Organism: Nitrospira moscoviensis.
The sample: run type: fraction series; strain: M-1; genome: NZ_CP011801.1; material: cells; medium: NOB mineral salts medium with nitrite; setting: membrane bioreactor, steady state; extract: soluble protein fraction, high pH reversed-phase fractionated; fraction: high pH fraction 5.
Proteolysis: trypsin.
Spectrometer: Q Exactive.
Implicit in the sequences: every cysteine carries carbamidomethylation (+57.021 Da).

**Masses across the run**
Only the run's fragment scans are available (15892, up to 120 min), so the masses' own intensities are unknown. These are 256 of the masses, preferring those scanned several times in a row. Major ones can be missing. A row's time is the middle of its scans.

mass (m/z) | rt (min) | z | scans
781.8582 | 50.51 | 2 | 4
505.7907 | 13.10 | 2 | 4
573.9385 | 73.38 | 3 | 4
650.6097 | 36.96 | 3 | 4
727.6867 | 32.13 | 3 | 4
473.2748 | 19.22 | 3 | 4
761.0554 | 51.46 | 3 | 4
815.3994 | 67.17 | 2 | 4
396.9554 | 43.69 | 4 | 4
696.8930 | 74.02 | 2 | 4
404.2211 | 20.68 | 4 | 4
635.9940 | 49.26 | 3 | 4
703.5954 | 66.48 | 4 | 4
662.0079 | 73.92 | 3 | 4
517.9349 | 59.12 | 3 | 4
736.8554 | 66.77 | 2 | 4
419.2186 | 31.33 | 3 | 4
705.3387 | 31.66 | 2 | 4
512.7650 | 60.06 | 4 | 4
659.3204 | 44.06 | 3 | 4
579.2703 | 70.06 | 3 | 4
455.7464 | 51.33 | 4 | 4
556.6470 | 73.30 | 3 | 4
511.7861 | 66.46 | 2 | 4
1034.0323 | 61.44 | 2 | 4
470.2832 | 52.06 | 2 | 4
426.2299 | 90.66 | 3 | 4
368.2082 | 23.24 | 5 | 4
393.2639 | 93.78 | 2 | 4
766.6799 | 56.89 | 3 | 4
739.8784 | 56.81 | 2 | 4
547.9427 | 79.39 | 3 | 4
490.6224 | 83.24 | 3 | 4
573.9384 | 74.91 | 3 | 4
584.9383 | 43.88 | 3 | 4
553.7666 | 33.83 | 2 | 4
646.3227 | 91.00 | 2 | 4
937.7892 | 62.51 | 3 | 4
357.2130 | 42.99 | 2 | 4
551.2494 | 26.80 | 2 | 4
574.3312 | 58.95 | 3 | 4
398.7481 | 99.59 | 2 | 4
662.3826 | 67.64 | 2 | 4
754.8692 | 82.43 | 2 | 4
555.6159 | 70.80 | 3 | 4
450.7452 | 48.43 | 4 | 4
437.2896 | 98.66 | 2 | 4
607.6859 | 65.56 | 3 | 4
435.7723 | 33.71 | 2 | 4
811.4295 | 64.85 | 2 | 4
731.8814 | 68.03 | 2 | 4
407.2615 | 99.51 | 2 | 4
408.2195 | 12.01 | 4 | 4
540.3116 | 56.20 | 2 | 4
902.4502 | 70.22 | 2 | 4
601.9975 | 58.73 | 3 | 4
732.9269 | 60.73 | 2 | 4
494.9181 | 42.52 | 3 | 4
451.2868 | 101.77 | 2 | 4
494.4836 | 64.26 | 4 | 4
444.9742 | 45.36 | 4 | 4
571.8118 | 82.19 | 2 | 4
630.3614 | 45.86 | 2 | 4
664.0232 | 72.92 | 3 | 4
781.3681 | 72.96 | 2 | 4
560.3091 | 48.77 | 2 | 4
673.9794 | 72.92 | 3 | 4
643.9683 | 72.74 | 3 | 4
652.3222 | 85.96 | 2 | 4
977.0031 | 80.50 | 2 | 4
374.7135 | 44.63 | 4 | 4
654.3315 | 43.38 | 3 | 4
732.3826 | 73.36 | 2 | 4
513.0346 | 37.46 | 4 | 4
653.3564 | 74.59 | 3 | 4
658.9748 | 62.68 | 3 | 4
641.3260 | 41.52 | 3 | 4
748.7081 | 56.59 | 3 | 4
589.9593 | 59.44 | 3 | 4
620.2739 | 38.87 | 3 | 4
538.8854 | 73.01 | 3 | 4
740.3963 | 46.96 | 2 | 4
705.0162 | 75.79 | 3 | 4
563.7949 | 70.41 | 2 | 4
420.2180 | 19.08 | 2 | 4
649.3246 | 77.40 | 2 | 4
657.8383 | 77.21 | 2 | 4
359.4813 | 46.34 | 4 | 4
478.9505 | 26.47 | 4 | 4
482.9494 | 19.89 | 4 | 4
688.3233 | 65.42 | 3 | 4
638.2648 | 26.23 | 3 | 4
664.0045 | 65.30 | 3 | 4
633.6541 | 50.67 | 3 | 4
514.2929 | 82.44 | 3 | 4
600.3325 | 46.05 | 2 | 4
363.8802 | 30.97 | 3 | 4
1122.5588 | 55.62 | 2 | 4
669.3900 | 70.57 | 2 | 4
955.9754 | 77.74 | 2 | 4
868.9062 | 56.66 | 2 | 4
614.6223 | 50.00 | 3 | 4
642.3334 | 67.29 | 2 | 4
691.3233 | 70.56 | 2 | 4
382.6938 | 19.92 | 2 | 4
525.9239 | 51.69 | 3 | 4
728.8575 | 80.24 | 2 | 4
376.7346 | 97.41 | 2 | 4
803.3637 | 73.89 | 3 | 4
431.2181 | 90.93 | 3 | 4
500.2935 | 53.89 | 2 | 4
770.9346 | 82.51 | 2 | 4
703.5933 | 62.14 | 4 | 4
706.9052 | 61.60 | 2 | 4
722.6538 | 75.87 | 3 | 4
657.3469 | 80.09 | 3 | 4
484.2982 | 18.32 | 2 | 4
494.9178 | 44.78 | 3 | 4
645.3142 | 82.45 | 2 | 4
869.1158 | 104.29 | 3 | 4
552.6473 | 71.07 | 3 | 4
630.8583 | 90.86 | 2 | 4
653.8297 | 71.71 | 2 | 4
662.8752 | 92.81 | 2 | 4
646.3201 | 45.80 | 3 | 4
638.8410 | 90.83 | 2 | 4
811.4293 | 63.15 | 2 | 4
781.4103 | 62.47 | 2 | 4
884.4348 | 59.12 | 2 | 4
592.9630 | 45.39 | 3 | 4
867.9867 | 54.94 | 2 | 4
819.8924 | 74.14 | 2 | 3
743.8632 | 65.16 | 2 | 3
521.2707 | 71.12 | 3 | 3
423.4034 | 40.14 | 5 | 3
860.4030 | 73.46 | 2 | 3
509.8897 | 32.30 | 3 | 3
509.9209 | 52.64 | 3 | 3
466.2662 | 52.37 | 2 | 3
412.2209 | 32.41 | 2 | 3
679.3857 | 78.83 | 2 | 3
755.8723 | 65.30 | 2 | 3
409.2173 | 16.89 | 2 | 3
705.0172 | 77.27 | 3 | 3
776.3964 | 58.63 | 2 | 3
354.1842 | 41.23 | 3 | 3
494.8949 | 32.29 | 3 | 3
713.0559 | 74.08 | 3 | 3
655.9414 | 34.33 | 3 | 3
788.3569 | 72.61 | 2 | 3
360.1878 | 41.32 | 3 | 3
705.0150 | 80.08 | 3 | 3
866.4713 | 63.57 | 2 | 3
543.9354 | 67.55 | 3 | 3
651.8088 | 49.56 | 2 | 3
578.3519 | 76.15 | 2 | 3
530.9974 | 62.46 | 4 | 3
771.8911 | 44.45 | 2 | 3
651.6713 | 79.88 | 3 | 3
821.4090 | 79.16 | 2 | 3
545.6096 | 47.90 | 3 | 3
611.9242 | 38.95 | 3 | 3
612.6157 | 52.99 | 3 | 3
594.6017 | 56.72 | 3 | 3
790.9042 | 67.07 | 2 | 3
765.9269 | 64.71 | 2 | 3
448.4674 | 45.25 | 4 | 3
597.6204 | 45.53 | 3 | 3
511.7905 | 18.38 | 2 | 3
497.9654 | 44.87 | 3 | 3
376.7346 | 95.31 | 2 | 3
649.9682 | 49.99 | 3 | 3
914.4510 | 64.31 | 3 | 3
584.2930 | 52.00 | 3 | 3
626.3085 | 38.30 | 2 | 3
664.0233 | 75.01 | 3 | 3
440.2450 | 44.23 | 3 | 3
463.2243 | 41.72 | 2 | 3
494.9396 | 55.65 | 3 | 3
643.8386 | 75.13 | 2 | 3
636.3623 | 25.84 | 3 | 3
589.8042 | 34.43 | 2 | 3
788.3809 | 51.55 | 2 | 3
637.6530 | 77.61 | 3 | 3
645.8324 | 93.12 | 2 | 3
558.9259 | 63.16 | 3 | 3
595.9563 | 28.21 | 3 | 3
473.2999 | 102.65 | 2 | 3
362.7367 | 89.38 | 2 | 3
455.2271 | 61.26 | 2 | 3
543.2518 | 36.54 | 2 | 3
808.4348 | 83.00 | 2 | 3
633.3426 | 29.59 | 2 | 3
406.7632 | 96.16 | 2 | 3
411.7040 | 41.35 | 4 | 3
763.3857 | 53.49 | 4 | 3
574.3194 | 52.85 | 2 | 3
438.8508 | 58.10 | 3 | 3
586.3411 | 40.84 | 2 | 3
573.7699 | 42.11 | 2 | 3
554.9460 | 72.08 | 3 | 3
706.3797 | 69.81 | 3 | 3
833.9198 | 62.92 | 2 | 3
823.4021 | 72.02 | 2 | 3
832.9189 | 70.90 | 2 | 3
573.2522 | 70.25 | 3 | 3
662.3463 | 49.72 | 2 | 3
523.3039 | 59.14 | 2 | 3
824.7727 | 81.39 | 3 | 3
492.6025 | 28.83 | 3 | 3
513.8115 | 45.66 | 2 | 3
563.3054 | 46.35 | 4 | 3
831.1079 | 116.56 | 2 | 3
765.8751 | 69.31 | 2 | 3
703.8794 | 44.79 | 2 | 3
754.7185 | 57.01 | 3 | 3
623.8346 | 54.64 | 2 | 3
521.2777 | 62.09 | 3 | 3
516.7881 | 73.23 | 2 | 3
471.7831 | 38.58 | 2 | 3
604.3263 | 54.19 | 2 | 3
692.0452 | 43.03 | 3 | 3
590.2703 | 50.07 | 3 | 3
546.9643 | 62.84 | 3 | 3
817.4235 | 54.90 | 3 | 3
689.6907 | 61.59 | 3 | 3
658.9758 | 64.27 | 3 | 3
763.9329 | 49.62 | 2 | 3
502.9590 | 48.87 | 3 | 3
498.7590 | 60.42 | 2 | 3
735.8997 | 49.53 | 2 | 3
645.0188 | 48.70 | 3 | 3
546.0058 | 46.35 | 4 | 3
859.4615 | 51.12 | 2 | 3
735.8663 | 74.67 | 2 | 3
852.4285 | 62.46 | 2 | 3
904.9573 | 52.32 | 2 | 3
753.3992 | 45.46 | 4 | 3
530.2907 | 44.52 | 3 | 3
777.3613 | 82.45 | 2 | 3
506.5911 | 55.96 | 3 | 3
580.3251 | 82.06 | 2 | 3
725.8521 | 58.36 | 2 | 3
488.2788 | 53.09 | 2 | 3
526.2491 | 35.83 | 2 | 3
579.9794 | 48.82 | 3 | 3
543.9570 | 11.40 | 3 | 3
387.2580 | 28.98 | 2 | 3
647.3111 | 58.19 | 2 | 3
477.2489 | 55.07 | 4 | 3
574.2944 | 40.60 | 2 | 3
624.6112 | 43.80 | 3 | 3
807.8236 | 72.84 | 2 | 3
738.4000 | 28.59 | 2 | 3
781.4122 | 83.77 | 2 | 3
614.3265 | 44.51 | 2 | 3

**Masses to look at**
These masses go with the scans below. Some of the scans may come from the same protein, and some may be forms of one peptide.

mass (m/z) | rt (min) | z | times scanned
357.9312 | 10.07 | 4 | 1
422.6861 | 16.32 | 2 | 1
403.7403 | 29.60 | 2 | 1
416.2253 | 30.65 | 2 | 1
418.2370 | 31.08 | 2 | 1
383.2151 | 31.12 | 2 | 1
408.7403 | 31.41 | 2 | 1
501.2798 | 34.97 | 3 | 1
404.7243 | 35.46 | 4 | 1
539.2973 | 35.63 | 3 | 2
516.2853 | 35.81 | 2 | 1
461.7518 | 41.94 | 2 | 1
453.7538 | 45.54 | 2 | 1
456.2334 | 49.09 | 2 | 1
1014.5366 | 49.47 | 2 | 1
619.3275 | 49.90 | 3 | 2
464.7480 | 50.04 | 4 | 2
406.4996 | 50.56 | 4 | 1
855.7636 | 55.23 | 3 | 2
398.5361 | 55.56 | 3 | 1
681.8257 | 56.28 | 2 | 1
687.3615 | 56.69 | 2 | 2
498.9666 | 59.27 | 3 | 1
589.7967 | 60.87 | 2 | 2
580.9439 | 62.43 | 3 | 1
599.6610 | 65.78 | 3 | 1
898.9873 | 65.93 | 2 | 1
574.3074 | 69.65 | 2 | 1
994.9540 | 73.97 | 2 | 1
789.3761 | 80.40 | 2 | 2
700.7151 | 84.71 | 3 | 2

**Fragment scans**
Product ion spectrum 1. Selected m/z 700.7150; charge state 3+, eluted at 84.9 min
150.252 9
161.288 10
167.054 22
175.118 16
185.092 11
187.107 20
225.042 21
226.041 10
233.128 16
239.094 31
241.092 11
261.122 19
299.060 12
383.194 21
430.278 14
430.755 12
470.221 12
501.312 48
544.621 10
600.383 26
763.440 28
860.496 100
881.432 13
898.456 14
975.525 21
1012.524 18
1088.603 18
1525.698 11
Possible sequences: {"DVKPGVESSIIDPYVAAIAR": "90%"}
Interpreted peaks: 175.12 y1, 187.11 a2, 233.13 internal PY-CO, 261.12 internal PY, 383.19 internal PGVE, 430.28 y4, 430.76 y8++, 470.22 internal PGVES, 501.31 y5, 600.38 y6, 763.44 y7, 860.50 y8, 881.43 b9-H2O, 975.53 y9, 1012.52 b10, 1088.60 y10

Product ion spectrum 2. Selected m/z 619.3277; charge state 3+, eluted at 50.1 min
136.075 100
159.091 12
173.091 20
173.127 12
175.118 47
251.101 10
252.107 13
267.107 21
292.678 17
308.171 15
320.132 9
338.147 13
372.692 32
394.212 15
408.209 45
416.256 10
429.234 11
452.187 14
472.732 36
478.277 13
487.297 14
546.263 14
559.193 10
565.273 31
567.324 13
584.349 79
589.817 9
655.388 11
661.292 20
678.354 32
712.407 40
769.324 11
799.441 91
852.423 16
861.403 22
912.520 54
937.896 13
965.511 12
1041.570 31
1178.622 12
Possible sequences: {"AEHNLIHELSGAPALQR": "99%"}
Interpreted peaks: 173.09 a2, 175.12 y1, 252.11 internal HN, 267.11 internal EH, 292.68 y5++, 320.13 b3-H2O, 338.15 b3, 408.21 b7++, 416.26 y3, 452.19 b4, 472.73 b8++, 478.28 internal HNLI, 487.30 y4, 565.27 b5, 567.32 y5-NH3, 584.35 y5, 589.82 y11++, 655.39 y6, 678.35 b6, 712.41 y7, 799.44 y8, 912.52 y9, 1041.57 y10, 1178.62 y11
Looks chimeric with: CSSHSPLLISIDQEGGR/3 at m/z 619.30, with 546.26 y5, 559.19 b5, 661.29 y6, 769.32 b7, 861.40 y8

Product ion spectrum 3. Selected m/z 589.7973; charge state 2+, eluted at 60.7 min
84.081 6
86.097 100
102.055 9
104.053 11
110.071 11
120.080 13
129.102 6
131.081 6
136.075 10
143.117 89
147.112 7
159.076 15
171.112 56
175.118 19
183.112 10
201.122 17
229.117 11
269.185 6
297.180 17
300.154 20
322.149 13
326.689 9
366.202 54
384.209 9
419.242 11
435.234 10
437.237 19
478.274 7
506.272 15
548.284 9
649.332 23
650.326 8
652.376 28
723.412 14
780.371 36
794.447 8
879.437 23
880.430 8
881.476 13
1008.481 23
Possible sequences: {"AVEVMTELMR": "99%"}
Interpreted peaks: 86.10 immonium L/I, 102.06 immonium E, 104.05 immonium M, 143.12 a2, 171.11 b2, 175.12 y1, 201.12 internal VE-CO, 229.12 internal VE, 300.15 b3, 419.24 y3, 548.28 y4, 649.33 y5, 780.37 y6, 879.44 y7, 1008.48 y8

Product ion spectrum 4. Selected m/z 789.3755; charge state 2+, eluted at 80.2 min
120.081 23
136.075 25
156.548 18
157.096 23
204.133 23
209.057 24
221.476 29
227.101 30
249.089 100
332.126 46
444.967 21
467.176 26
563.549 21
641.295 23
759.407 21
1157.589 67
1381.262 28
Possible sequences: {"M(ox)TTAPEIWDALEGK": "60%"}
Interpreted peaks: 204.13 y2, 227.10 internal PE, 249.09 b2, 332.13 b3-H2O, 641.30 internal PEIWD, 1157.59 y10

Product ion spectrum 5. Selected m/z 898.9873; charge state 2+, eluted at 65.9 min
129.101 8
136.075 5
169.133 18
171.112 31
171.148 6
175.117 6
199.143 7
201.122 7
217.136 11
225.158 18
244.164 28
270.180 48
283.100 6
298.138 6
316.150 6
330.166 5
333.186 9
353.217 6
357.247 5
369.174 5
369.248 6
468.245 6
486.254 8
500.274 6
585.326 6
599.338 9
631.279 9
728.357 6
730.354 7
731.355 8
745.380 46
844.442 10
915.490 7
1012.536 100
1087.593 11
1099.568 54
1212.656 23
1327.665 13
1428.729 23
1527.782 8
Possible sequences: {"VAVVTDLSPAVPSVEASR": "99%"}
Interpreted peaks: 171.11 b2, 171.15 internal VV-CO, 175.12 y1, 199.14 internal VV, 201.12 internal VT, 270.18 b3, 298.14 internal VTD-H2O, 316.15 internal VTD, 330.17 internal TDL, 333.19 y3, 369.25 b4, 585.33 b6, 728.36 y7-NH3, 745.38 y7, 844.44 y8, 915.49 y9, 1012.54 y10, 1099.57 y11, 1212.66 y12, 1327.67 y13, 1428.73 y14, 1527.78 y15

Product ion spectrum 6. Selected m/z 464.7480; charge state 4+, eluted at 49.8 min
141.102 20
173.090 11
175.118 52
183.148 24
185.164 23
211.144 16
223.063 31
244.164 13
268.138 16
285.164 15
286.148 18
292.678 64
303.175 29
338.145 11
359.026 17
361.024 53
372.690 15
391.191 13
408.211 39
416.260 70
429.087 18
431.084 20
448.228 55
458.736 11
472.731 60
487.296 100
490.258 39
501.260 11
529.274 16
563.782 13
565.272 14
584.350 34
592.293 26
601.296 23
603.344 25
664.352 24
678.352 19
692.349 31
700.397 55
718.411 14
The same neutral mass as scan 2, at another charge and at about the same time. The peaks in common include scan 2's b6, b7++, b8++, y1, y3, y4, y5 and y5++.
Possible sequences: {"AEHNLIHELSGAPALQR": "99%"}
Interpreted peaks: 173.09 a2, 175.12 y1, 286.15 y2-NH3, 292.68 y5++, 303.18 y2, 338.15 b3, 408.21 b7++, 416.26 y3, 472.73 b8++, 487.30 y4, 529.27 b9++, 563.78 b10-H2O++, 565.27 b5, 584.35 y5, 592.29 b11-H2O++, 601.30 b11++, 678.35 b6
Looks chimeric with: QRYPFPLVSER/3 at m/z 464.58, with 285.16 b2, 391.19 y3, 448.23 b3, 490.26 y4, 603.34 y5, 692.35 b5, 700.40 y6

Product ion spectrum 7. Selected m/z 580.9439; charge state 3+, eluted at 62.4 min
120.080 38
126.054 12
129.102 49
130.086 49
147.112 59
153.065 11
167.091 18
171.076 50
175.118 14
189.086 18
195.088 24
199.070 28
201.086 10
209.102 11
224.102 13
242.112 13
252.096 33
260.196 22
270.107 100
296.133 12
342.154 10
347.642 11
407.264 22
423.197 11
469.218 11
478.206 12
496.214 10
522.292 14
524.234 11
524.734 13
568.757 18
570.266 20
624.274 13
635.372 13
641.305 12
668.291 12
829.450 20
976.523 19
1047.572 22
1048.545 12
Possible sequences: unidentified

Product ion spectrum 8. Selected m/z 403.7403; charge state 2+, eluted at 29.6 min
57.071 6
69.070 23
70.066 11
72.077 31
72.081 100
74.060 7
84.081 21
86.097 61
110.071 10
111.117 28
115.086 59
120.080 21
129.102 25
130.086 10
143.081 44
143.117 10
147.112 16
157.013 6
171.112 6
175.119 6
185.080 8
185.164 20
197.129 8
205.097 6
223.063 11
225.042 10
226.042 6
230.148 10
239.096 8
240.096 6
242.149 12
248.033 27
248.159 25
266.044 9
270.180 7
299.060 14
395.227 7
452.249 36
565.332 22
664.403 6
Possible sequences: {"AAVIGFTK": "99%"}
Interpreted peaks: 72.08 immonium V, 74.06 immonium T, 84.08 immonium K-NH3, 86.10 immonium L/I, 115.09 a2, 120.08 immonium F, 129.10 y1-H2O, 130.09 y1-NH3, 143.08 b2, 143.12 internal AV-CO, 147.11 y1, 171.11 internal AV, 205.10 internal GF, 230.15 y2-H2O, 242.15 b3, 248.16 y2, 270.18 internal VIG, 395.23 y3, 452.25 y4, 565.33 y5, 664.40 y6

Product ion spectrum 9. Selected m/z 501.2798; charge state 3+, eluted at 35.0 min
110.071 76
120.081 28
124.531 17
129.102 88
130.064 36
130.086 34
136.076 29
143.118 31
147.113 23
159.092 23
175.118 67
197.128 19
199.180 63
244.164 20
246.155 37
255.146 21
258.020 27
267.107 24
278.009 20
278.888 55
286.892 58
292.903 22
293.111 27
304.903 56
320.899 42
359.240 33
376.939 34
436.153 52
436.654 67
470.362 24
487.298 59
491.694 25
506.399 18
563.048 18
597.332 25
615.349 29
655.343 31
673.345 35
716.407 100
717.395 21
Possible sequences: {"KVEGASTITQQLAR": "99%"}
Interpreted peaks: 175.12 y1, 246.16 y2, 359.24 y3, 487.30 y4, 615.35 y5, 655.34 b7-H2O, 673.35 b7, 716.41 y6

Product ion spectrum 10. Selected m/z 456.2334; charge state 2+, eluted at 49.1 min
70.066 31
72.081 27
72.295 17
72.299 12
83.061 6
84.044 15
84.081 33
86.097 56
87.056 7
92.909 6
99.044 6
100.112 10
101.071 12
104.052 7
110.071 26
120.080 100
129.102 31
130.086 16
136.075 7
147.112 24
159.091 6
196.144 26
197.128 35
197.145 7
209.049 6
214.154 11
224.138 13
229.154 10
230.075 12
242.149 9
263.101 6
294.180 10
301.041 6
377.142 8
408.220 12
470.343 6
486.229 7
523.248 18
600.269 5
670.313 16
Possible sequences: {"QLFDNFK": "99%"}
Interpreted peaks: 84.04 immonium Q-NH3, 84.08 immonium K-NH3, 86.10 immonium L/I, 87.06 immonium N, 101.07 a1, 120.08 immonium F, 129.10 y1-H2O, 130.09 y1-NH3, 147.11 y1, 214.15 a2, 224.14 b2-H2O, 230.08 internal DN, 242.15 b2, 263.10 internal FD, 294.18 y2, 377.14 internal FDN, 408.22 y3, 486.23 b4-H2O, 523.25 y4, 600.27 b5-H2O, 670.31 y5

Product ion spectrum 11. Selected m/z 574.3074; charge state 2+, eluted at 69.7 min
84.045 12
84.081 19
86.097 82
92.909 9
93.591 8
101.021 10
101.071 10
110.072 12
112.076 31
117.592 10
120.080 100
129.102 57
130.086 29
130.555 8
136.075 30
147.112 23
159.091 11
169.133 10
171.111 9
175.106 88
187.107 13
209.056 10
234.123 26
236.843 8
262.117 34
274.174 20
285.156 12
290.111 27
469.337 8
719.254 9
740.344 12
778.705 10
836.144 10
Possible sequences: no confident match

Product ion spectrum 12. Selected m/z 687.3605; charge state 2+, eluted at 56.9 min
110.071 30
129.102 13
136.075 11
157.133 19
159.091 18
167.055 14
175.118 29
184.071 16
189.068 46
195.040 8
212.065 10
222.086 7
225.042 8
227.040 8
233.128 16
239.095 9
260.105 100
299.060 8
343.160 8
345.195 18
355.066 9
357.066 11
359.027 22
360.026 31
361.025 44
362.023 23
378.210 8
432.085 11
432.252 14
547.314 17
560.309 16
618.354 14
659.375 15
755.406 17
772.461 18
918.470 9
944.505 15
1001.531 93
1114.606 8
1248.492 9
Possible sequences: {"MGAIGGDIVQGVTR": "99%"}
Interpreted peaks: 175.12 y1, 189.07 b2, 260.11 b3, 343.16 internal IGGD, 432.25 y4, 560.31 y5, 659.38 y6, 772.46 y7, 944.51 y9, 1001.53 y10, 1114.61 y11

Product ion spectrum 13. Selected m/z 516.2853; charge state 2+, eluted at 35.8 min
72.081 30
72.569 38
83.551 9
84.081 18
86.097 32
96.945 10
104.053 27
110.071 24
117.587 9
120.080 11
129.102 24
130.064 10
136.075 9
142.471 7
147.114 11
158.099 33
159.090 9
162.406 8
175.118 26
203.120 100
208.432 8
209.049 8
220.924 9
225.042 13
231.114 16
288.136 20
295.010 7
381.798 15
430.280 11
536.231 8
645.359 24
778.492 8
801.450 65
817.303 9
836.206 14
Possible sequences: {"MVGVNTAIAR": "99%"}
Interpreted peaks: 72.08 immonium V, 86.10 immonium L/I, 104.05 immonium M, 175.12 y1, 203.12 a2, 231.11 b2, 288.14 b3, 430.28 y4, 645.36 y6, 801.45 y8

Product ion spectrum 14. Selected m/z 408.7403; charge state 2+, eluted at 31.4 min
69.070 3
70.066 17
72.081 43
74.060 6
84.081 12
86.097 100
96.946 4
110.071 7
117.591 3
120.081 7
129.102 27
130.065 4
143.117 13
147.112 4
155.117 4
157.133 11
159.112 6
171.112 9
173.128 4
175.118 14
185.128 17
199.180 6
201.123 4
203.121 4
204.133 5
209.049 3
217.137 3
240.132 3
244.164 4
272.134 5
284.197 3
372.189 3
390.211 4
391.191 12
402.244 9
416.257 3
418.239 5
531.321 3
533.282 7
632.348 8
Possible sequences: {"LAVMINR": "90%"}
Interpreted peaks: 72.08 immonium V, 86.10 immonium L/I, 143.12 internal AV-CO, 157.13 a2, 171.11 internal AV, 175.12 y1, 185.13 b2, 272.13 y2-NH3, 284.20 b3, 402.24 y3, 533.28 y4, 632.35 y5

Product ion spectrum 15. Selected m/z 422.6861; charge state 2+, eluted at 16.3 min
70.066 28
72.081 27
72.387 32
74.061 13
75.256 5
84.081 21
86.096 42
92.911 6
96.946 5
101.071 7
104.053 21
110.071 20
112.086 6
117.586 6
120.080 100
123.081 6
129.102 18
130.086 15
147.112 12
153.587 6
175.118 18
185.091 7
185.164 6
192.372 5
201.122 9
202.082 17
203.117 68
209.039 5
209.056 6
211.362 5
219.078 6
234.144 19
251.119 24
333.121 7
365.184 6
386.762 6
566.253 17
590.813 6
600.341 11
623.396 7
Possible sequences: {"FMSNMSK": "95%"}
Interpreted peaks: 84.08 immonium K-NH3, 104.05 immonium M, 120.08 immonium F, 129.10 y1-H2O, 130.09 y1-NH3, 147.11 y1, 234.14 y2, 251.12 a2, 333.12 internal MSN, 365.18 y3, 566.25 y5

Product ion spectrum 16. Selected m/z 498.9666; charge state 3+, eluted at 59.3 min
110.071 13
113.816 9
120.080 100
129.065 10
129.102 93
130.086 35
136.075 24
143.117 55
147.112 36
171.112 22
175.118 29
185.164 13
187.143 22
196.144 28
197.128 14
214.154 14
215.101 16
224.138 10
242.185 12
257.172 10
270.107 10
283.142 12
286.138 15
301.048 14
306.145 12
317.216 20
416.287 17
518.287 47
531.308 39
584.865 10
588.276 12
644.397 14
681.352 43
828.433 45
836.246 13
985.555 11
Possible sequences: {"QILKPGDVIDVAVK": "90%"}
Interpreted peaks: 129.10 y1-H2O, 130.09 y1-NH3, 147.11 y1, 214.15 a2, 224.14 b2-H2O, 270.11 internal PGD, 286.14 internal DVA, 317.22 y3, 416.29 y4, 531.31 y5, 644.40 y6

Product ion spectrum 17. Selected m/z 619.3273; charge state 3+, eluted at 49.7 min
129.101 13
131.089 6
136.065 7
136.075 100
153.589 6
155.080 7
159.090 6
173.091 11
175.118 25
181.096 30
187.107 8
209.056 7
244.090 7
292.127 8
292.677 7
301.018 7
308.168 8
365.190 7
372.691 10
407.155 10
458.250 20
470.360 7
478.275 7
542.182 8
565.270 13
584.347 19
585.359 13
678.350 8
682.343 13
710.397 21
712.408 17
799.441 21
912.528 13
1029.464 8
The same precursor as scan 2 and at about the same time. Recurring here: that scan's b5, b6, y1, y5, y5++, y7, y8 and y9.
Possible sequences: {"AEHNLIHELSGAPALQR": "90%"}
Interpreted peaks: 173.09 a2, 175.12 y1, 292.68 y5++, 365.19 internal HNL, 478.28 internal HNLI, 565.27 b5, 584.35 y5, 678.35 b6, 712.41 y7, 799.44 y8, 912.53 y9

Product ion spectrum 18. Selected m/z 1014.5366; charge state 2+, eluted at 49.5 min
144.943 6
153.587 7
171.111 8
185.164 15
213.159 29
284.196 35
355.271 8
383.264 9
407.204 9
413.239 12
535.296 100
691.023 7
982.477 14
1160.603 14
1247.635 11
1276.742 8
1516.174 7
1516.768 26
Possible sequences: {"VIAVEPATSPVLSGGDPGPHK": "90%"}
Interpreted peaks: 171.11 internal AV, 185.16 a2, 213.16 b2, 284.20 b3, 355.27 a4, 383.26 b4, 413.24 internal IAVE, 535.30 y5, 1160.60 y12, 1247.64 y13, 1516.77 y16

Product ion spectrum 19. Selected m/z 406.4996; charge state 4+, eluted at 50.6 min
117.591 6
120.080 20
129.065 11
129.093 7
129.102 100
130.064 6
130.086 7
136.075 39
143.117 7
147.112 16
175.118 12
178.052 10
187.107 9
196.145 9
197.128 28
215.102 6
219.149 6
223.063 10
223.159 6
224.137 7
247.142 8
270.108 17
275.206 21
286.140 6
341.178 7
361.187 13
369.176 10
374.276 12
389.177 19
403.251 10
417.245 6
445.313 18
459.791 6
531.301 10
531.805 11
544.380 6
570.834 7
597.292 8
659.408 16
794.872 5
Relative to scan 16, this peptide measures about 128.09 Da heavier. Recurring here: that scan's y1. Shifted by that mass: that scan's y3 to 445.31 (y4 here), y4 to 544.38 (y5 here), y5 to 659.41 (y6 here).
Possible sequences: {"QILKPGDVIDVAVKK": "99%"}
Interpreted peaks: 129.10 y1-H2O, 130.09 y1-NH3, 147.11 y1, 223.16 y4++, 224.14 b2-H2O, 270.11 internal PGD, 275.21 y2, 286.14 internal DVA, 369.18 internal PGDV, 374.28 y3, 417.25 b8-H2O++, 445.31 y4, 531.30 b10-H2O++, 531.81 b10-H2O++ isotope, 544.38 y5, 570.83 y11++, 659.41 y6

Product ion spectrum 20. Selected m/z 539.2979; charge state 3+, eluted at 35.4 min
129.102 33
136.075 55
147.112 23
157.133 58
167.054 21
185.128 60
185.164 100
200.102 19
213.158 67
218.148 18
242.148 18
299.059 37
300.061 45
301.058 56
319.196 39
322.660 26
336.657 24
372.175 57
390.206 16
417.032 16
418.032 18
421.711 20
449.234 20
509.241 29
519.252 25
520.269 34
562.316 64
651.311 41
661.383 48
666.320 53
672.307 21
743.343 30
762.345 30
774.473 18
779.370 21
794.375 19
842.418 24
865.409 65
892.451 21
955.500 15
Possible sequences: {"AGKDHYAVLVGSVTAK": "99%"}
Interpreted peaks: 129.10 y1-H2O, 136.08 immonium Y, 147.11 y1, 218.15 y2, 319.20 y3, 336.66 b6++, 372.18 b7++, 421.71 b8++, 509.24 b5, 562.32 y6, 661.38 y7, 672.31 b6, 743.34 b7, 774.47 y8, 842.42 b8, 955.50 b9
Looks chimeric with: VLAQFESAGR/2 at m/z 539.29, with 213.16 b2, 390.21 y4, 519.25 y5, 666.32 y6, 794.38 y7, 865.41 y8

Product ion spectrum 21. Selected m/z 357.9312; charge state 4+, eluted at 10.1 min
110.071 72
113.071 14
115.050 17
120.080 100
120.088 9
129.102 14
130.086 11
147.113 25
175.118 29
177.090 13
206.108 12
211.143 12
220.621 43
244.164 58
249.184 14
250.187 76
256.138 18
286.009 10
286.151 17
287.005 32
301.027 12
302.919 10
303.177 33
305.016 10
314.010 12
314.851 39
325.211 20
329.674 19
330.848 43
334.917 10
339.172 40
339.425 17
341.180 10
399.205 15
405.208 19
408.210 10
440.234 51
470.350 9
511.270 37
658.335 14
Possible sequences: {"GGTNRPTSFAHQR": "99%"}
Interpreted peaks: 110.07 immonium H, 115.05 b2, 120.08 immonium F, 175.12 y1, 220.62 y3++, 256.14 y4++, 286.15 y2-NH3, 303.18 y2, 329.67 y5++, 405.21 y10+++, 440.23 y3, 511.27 y4, 658.34 y5

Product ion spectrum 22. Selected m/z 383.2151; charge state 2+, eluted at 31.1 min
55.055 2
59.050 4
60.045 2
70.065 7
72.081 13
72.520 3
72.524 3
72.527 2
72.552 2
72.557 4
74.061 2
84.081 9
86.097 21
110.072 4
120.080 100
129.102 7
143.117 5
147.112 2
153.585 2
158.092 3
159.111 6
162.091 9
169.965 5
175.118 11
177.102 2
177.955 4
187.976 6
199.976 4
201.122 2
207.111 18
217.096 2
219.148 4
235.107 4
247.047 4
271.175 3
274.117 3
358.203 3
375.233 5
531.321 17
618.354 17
Possible sequences: {"FSGVSLR": "95%"}
Interpreted peaks: 60.05 immonium S, 72.08 immonium V, 86.10 immonium L/I, 120.08 immonium F, 158.09 y1-NH3, 175.12 y1, 201.12 internal SL, 207.11 a2, 217.10 b2-H2O, 235.11 b2, 271.18 y2-NH3, 274.12 b3-H2O, 358.20 y3-NH3, 375.23 y3, 531.32 y5, 618.35 y6

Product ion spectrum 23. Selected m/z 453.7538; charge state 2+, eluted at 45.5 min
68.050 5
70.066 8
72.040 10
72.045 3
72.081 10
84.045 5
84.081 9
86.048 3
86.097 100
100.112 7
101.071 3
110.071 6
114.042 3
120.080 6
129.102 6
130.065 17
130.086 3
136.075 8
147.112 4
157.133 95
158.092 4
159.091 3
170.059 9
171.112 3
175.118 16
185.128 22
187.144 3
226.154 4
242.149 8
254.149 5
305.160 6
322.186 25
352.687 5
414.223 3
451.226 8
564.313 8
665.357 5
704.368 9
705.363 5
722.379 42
Possible sequences: {"ALGTIEFR": "99%"}
Interpreted peaks: 84.05 immonium E-H2O, 86.10 immonium L/I, 120.08 immonium F, 157.13 a2, 158.09 y1-NH3, 171.11 internal LG, 175.12 y1, 185.13 b2, 242.15 b3, 305.16 y2-NH3, 322.19 y2, 352.69 y6-H2O++, 451.23 y3, 564.31 y4, 665.36 y5, 704.37 y6-H2O, 722.38 y6

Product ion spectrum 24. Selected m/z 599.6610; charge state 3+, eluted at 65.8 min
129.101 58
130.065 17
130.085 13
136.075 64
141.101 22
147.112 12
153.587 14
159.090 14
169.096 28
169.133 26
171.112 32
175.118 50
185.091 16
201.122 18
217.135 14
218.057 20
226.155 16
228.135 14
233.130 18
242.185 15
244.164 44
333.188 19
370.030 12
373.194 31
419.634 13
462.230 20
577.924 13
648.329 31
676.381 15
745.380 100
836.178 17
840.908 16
Same neutral mass as scan 5, at another charge and at about the same time. The peaks in common include that scan's b2, y1, y3 and y7.
Possible sequences: {"VAVVTDLSPAVPSVEASR": "90%"}
Interpreted peaks: 171.11 b2, 175.12 y1, 242.19 a3, 333.19 y3, 373.19 y7++, 462.23 y4, 648.33 y6, 745.38 y7

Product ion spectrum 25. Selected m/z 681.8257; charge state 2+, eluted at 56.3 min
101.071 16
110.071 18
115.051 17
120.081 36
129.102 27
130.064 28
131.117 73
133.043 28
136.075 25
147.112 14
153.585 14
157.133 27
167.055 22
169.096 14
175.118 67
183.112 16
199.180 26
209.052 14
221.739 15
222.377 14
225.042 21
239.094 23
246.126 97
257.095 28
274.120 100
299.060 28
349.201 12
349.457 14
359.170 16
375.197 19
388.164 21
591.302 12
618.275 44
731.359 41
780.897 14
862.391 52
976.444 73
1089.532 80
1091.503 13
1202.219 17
Possible sequences: {"ICLNMINEAER": "99%"}
Interpreted peaks: 133.04 immonium C(cam), 175.12 y1, 246.13 a2, 274.12 b2, 359.17 internal LNM, 375.20 y3, 388.16 internal CLN, 618.28 y5, 731.36 y6, 976.44 y8, 1089.53 y9

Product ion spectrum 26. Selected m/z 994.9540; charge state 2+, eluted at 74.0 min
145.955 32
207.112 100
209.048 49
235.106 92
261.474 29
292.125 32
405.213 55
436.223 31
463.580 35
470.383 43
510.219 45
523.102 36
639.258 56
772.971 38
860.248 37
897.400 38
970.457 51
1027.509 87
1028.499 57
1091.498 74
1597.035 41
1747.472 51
Possible sequences: {"AYLGYSGWGPGQLESEM(ox)K": "90%"}
Interpreted peaks: 207.11 a2, 235.11 b2, 405.21 b4, 510.22 y4, 639.26 y5, 1091.50 y10

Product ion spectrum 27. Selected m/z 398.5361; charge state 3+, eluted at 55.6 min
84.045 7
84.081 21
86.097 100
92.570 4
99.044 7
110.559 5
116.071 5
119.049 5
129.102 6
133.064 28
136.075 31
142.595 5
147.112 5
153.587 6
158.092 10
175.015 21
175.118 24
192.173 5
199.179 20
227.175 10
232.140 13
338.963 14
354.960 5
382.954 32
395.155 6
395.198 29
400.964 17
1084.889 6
Possible sequences: none found

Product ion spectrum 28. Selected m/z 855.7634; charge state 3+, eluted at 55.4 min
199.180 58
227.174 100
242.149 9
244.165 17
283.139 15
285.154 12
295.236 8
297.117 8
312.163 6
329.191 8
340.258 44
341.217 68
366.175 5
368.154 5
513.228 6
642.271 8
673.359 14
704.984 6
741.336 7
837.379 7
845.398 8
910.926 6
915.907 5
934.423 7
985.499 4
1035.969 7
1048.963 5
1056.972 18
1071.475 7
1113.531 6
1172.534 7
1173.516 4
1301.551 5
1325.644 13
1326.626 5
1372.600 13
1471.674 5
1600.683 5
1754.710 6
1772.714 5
Possible sequences: {"LIILPGQTEEVAETHCTSGSTPPK": "99%"}
Interpreted peaks: 199.18 a2, 227.17 b2, 244.17 y2, 283.14 internal PGQ, 340.26 b3, 341.22 y3, 368.15 internal ETH, 513.23 internal PGQTE, 642.27 internal PGQTEE, 915.91 y17++, 934.42 y9, 1056.97 y20++, 1071.48 y10, 1113.53 y21++, 1172.53 y11, 1372.60 y13, 1471.67 y14

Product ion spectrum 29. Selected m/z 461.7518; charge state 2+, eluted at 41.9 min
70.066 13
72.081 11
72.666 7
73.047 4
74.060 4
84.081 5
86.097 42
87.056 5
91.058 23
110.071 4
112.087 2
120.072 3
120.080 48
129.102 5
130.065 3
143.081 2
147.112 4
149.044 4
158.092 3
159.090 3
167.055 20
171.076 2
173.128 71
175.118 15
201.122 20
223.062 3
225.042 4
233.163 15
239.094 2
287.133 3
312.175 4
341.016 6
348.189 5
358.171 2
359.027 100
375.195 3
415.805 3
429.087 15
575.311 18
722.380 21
Possible sequences: {"SLFLSAER": "95%"}
Interpreted peaks: 86.10 immonium L/I, 112.09 immonium R-NH3, 120.08 immonium F, 158.09 y1-NH3, 173.13 a2, 175.12 y1, 201.12 b2, 287.13 y2-NH3, 348.19 b3, 358.17 y3-NH3, 375.20 y3, 575.31 y5, 722.38 y6

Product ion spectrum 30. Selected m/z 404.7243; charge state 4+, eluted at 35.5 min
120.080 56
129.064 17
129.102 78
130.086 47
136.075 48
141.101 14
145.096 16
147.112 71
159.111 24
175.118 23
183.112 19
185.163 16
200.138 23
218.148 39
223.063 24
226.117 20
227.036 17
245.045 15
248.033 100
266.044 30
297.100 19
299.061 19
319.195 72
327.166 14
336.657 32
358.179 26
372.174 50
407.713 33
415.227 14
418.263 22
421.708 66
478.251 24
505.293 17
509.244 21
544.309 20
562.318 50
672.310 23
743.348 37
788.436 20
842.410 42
Same neutral mass as scan 20, at another charge and at about the same time. Recurring here: scan 20's b7, b7++, b8, b8++, y1, y2, y3 and y6.
Possible sequences: {"AGKDHYAVLVGSVTAK": "99%"}
Interpreted peaks: 120.08 b3-H2O++, 129.06 b2, 129.10 y1-H2O, 130.09 y1-NH3, 136.08 immonium Y, 147.11 y1, 200.14 y2-H2O, 218.15 y2, 319.20 y3, 336.66 b6++, 372.17 b7++, 418.26 y4, 421.71 b8++, 478.25 b9++, 505.29 y5, 509.24 b5, 544.31 y6-H2O, 562.32 y6, 672.31 b6, 743.35 b7, 842.41 b8

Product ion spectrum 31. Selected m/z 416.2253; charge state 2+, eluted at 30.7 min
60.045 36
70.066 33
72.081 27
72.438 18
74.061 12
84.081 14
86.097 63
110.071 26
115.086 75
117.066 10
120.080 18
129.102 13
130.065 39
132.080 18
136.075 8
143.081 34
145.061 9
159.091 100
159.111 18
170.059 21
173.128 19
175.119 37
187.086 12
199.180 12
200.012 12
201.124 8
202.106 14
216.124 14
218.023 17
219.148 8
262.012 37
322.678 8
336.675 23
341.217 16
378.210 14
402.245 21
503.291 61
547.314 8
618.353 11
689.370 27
Possible sequences: {"AAWTNIR": "95%"}
Interpreted peaks: 74.06 immonium T, 86.10 immonium L/I, 115.09 a2, 143.08 b2, 159.09 immonium W, 175.12 y1, 336.68 y5-NH3++, 402.25 y3, 503.29 y4, 689.37 y5

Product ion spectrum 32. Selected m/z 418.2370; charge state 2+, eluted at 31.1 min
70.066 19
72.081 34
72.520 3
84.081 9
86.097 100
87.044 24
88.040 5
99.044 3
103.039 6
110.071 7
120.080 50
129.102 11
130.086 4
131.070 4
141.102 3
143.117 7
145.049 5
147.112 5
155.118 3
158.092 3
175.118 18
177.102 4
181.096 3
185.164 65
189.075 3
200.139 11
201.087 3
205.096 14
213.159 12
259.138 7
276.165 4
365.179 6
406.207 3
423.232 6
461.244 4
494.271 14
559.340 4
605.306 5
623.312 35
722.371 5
Possible sequences: {"LVEAFTR": "99%"}
Interpreted peaks: 72.08 immonium V, 86.10 immonium L/I, 120.08 immonium F, 158.09 y1-NH3, 175.12 y1, 185.16 a2, 201.09 internal EA, 213.16 b2, 259.14 y2-NH3, 276.17 y2, 406.21 y3-NH3, 423.23 y3, 494.27 y4, 605.31 y5-H2O, 623.31 y5, 722.37 y6

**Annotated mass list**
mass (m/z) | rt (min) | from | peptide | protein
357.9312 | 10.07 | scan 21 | GGTNRPTSFAHQR | Uncharacterized protein (A0A0K2GKQ2)
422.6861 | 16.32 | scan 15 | FMSNMSK | trpE
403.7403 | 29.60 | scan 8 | AAVIGFTK | fabG
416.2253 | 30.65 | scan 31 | AAWTNIR | mrcA
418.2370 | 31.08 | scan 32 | LVEAFTR | argH
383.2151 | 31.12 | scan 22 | FSGVSLR | Putative NAD-dependent epimerase/dehydratase (A0A0K2GFZ6)
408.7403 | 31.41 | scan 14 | LAVMINR | argH
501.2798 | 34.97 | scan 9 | KVEGASTITQQLAR | mrcA
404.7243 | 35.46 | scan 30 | AGKDHYAVLVGSVTAK | mrcA
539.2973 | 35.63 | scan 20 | AGKDHYAVLVGSVTAK | mrcA
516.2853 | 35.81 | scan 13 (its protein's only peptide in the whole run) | MVGVNTAIAR | Trypsin-like serine protease (A0A0K2GHP7) (rests on one peptide)
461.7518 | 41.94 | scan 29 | SLFLSAER | mrcA
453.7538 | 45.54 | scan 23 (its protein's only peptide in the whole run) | ALGTIEFR | Type II toxin-antitoxin system VapB family antitoxin (A0A0K2GHF6) (rests on one peptide)
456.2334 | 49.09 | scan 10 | QLFDNFK | Uncharacterized protein (A0A0K2GKQ2)
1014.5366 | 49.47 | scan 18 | VIAVEPATSPVLSGGDPGPHK | cysK
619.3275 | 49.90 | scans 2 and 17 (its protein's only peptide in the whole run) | AEHNLIHELSGAPALQR | FIST C-domain domain-containing protein (A0A0K2G6V2) (rests on one peptide)
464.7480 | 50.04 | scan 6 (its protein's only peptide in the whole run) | AEHNLIHELSGAPALQR | FIST C-domain domain-containing protein (A0A0K2G6V2) (rests on one peptide)
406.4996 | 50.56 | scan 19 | QILKPGDVIDVAVKK | mrcA
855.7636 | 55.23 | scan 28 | LIILPGQTEEVAETHCTSGSTPPK | Uncharacterized protein (A0A0K2GKQ2)
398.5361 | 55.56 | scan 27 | unknown | -
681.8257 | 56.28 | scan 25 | ICLNMINEAER | cysK
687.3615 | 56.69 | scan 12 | MGAIGGDIVQGVTR | Putative NAD-dependent epimerase/dehydratase (A0A0K2GFZ6)
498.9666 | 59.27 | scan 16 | QILKPGDVIDVAVK | mrcA
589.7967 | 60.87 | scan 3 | AVEVMTELMR | argH
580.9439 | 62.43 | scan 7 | unknown | -
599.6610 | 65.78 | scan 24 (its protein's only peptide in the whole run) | VAVVTDLSPAVPSVEASR | histidine kinase (A0A0K2GFP7) (rests on one peptide)
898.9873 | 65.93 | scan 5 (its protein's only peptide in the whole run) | VAVVTDLSPAVPSVEASR | histidine kinase (A0A0K2GFP7) (rests on one peptide)
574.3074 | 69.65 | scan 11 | unknown | -
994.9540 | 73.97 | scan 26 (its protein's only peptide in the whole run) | AYLGYSGWGPGQLESEM(ox)K | UPF0301 protein NITMOv2_3594 (A0A0K2GGC1) (rests on one peptide)
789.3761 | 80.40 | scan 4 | M(ox)TTAPEIWDALEGK (uncertain) | cysK, if the peptide is right
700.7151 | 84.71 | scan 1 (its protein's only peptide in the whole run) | DVKPGVESSIIDPYVAAIAR | Putative Nucleotidyl transferase (A0A0K2GGR4) (rests on one peptide)

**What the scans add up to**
- Scans 3, 14 and 32: 3 peptides of Argininosuccinate lyase (argH, A0A0K2G7A4). These scans cover residues 28-34, 137-143 and 350-359 of its 469 residues.
- Scans 9, 16, 19, 20, 29, 30 and 31: 6 peptides of Penicillin-binding protein 1A (mrcA, A0A0K2GID9). These scans cover residues 121-127, 132-153, 370-385 and 415-429 of its 800 residues.
- Scans 10, 21 and 28: 3 peptides of Uncharacterized protein (NITMOv2_4834, A0A0K2GKQ2). These scans cover residues 141-147, 322-334 and 605-628 of its 725 residues.
- Scans 12 and 22: 2 peptides of Putative NAD-dependent epimerase/dehydratase (NITMOv2_3486, A0A0K2GFZ6). These scans cover residues 160-166 and 264-277 of its 335 residues.
- Scans 18 and 25: 2 peptides of cysteine synthase (cysK, A0A0K2GDY0). These scans cover residues 49-59 and 201-221 of its 309 residues. Scan 4 may belong here too.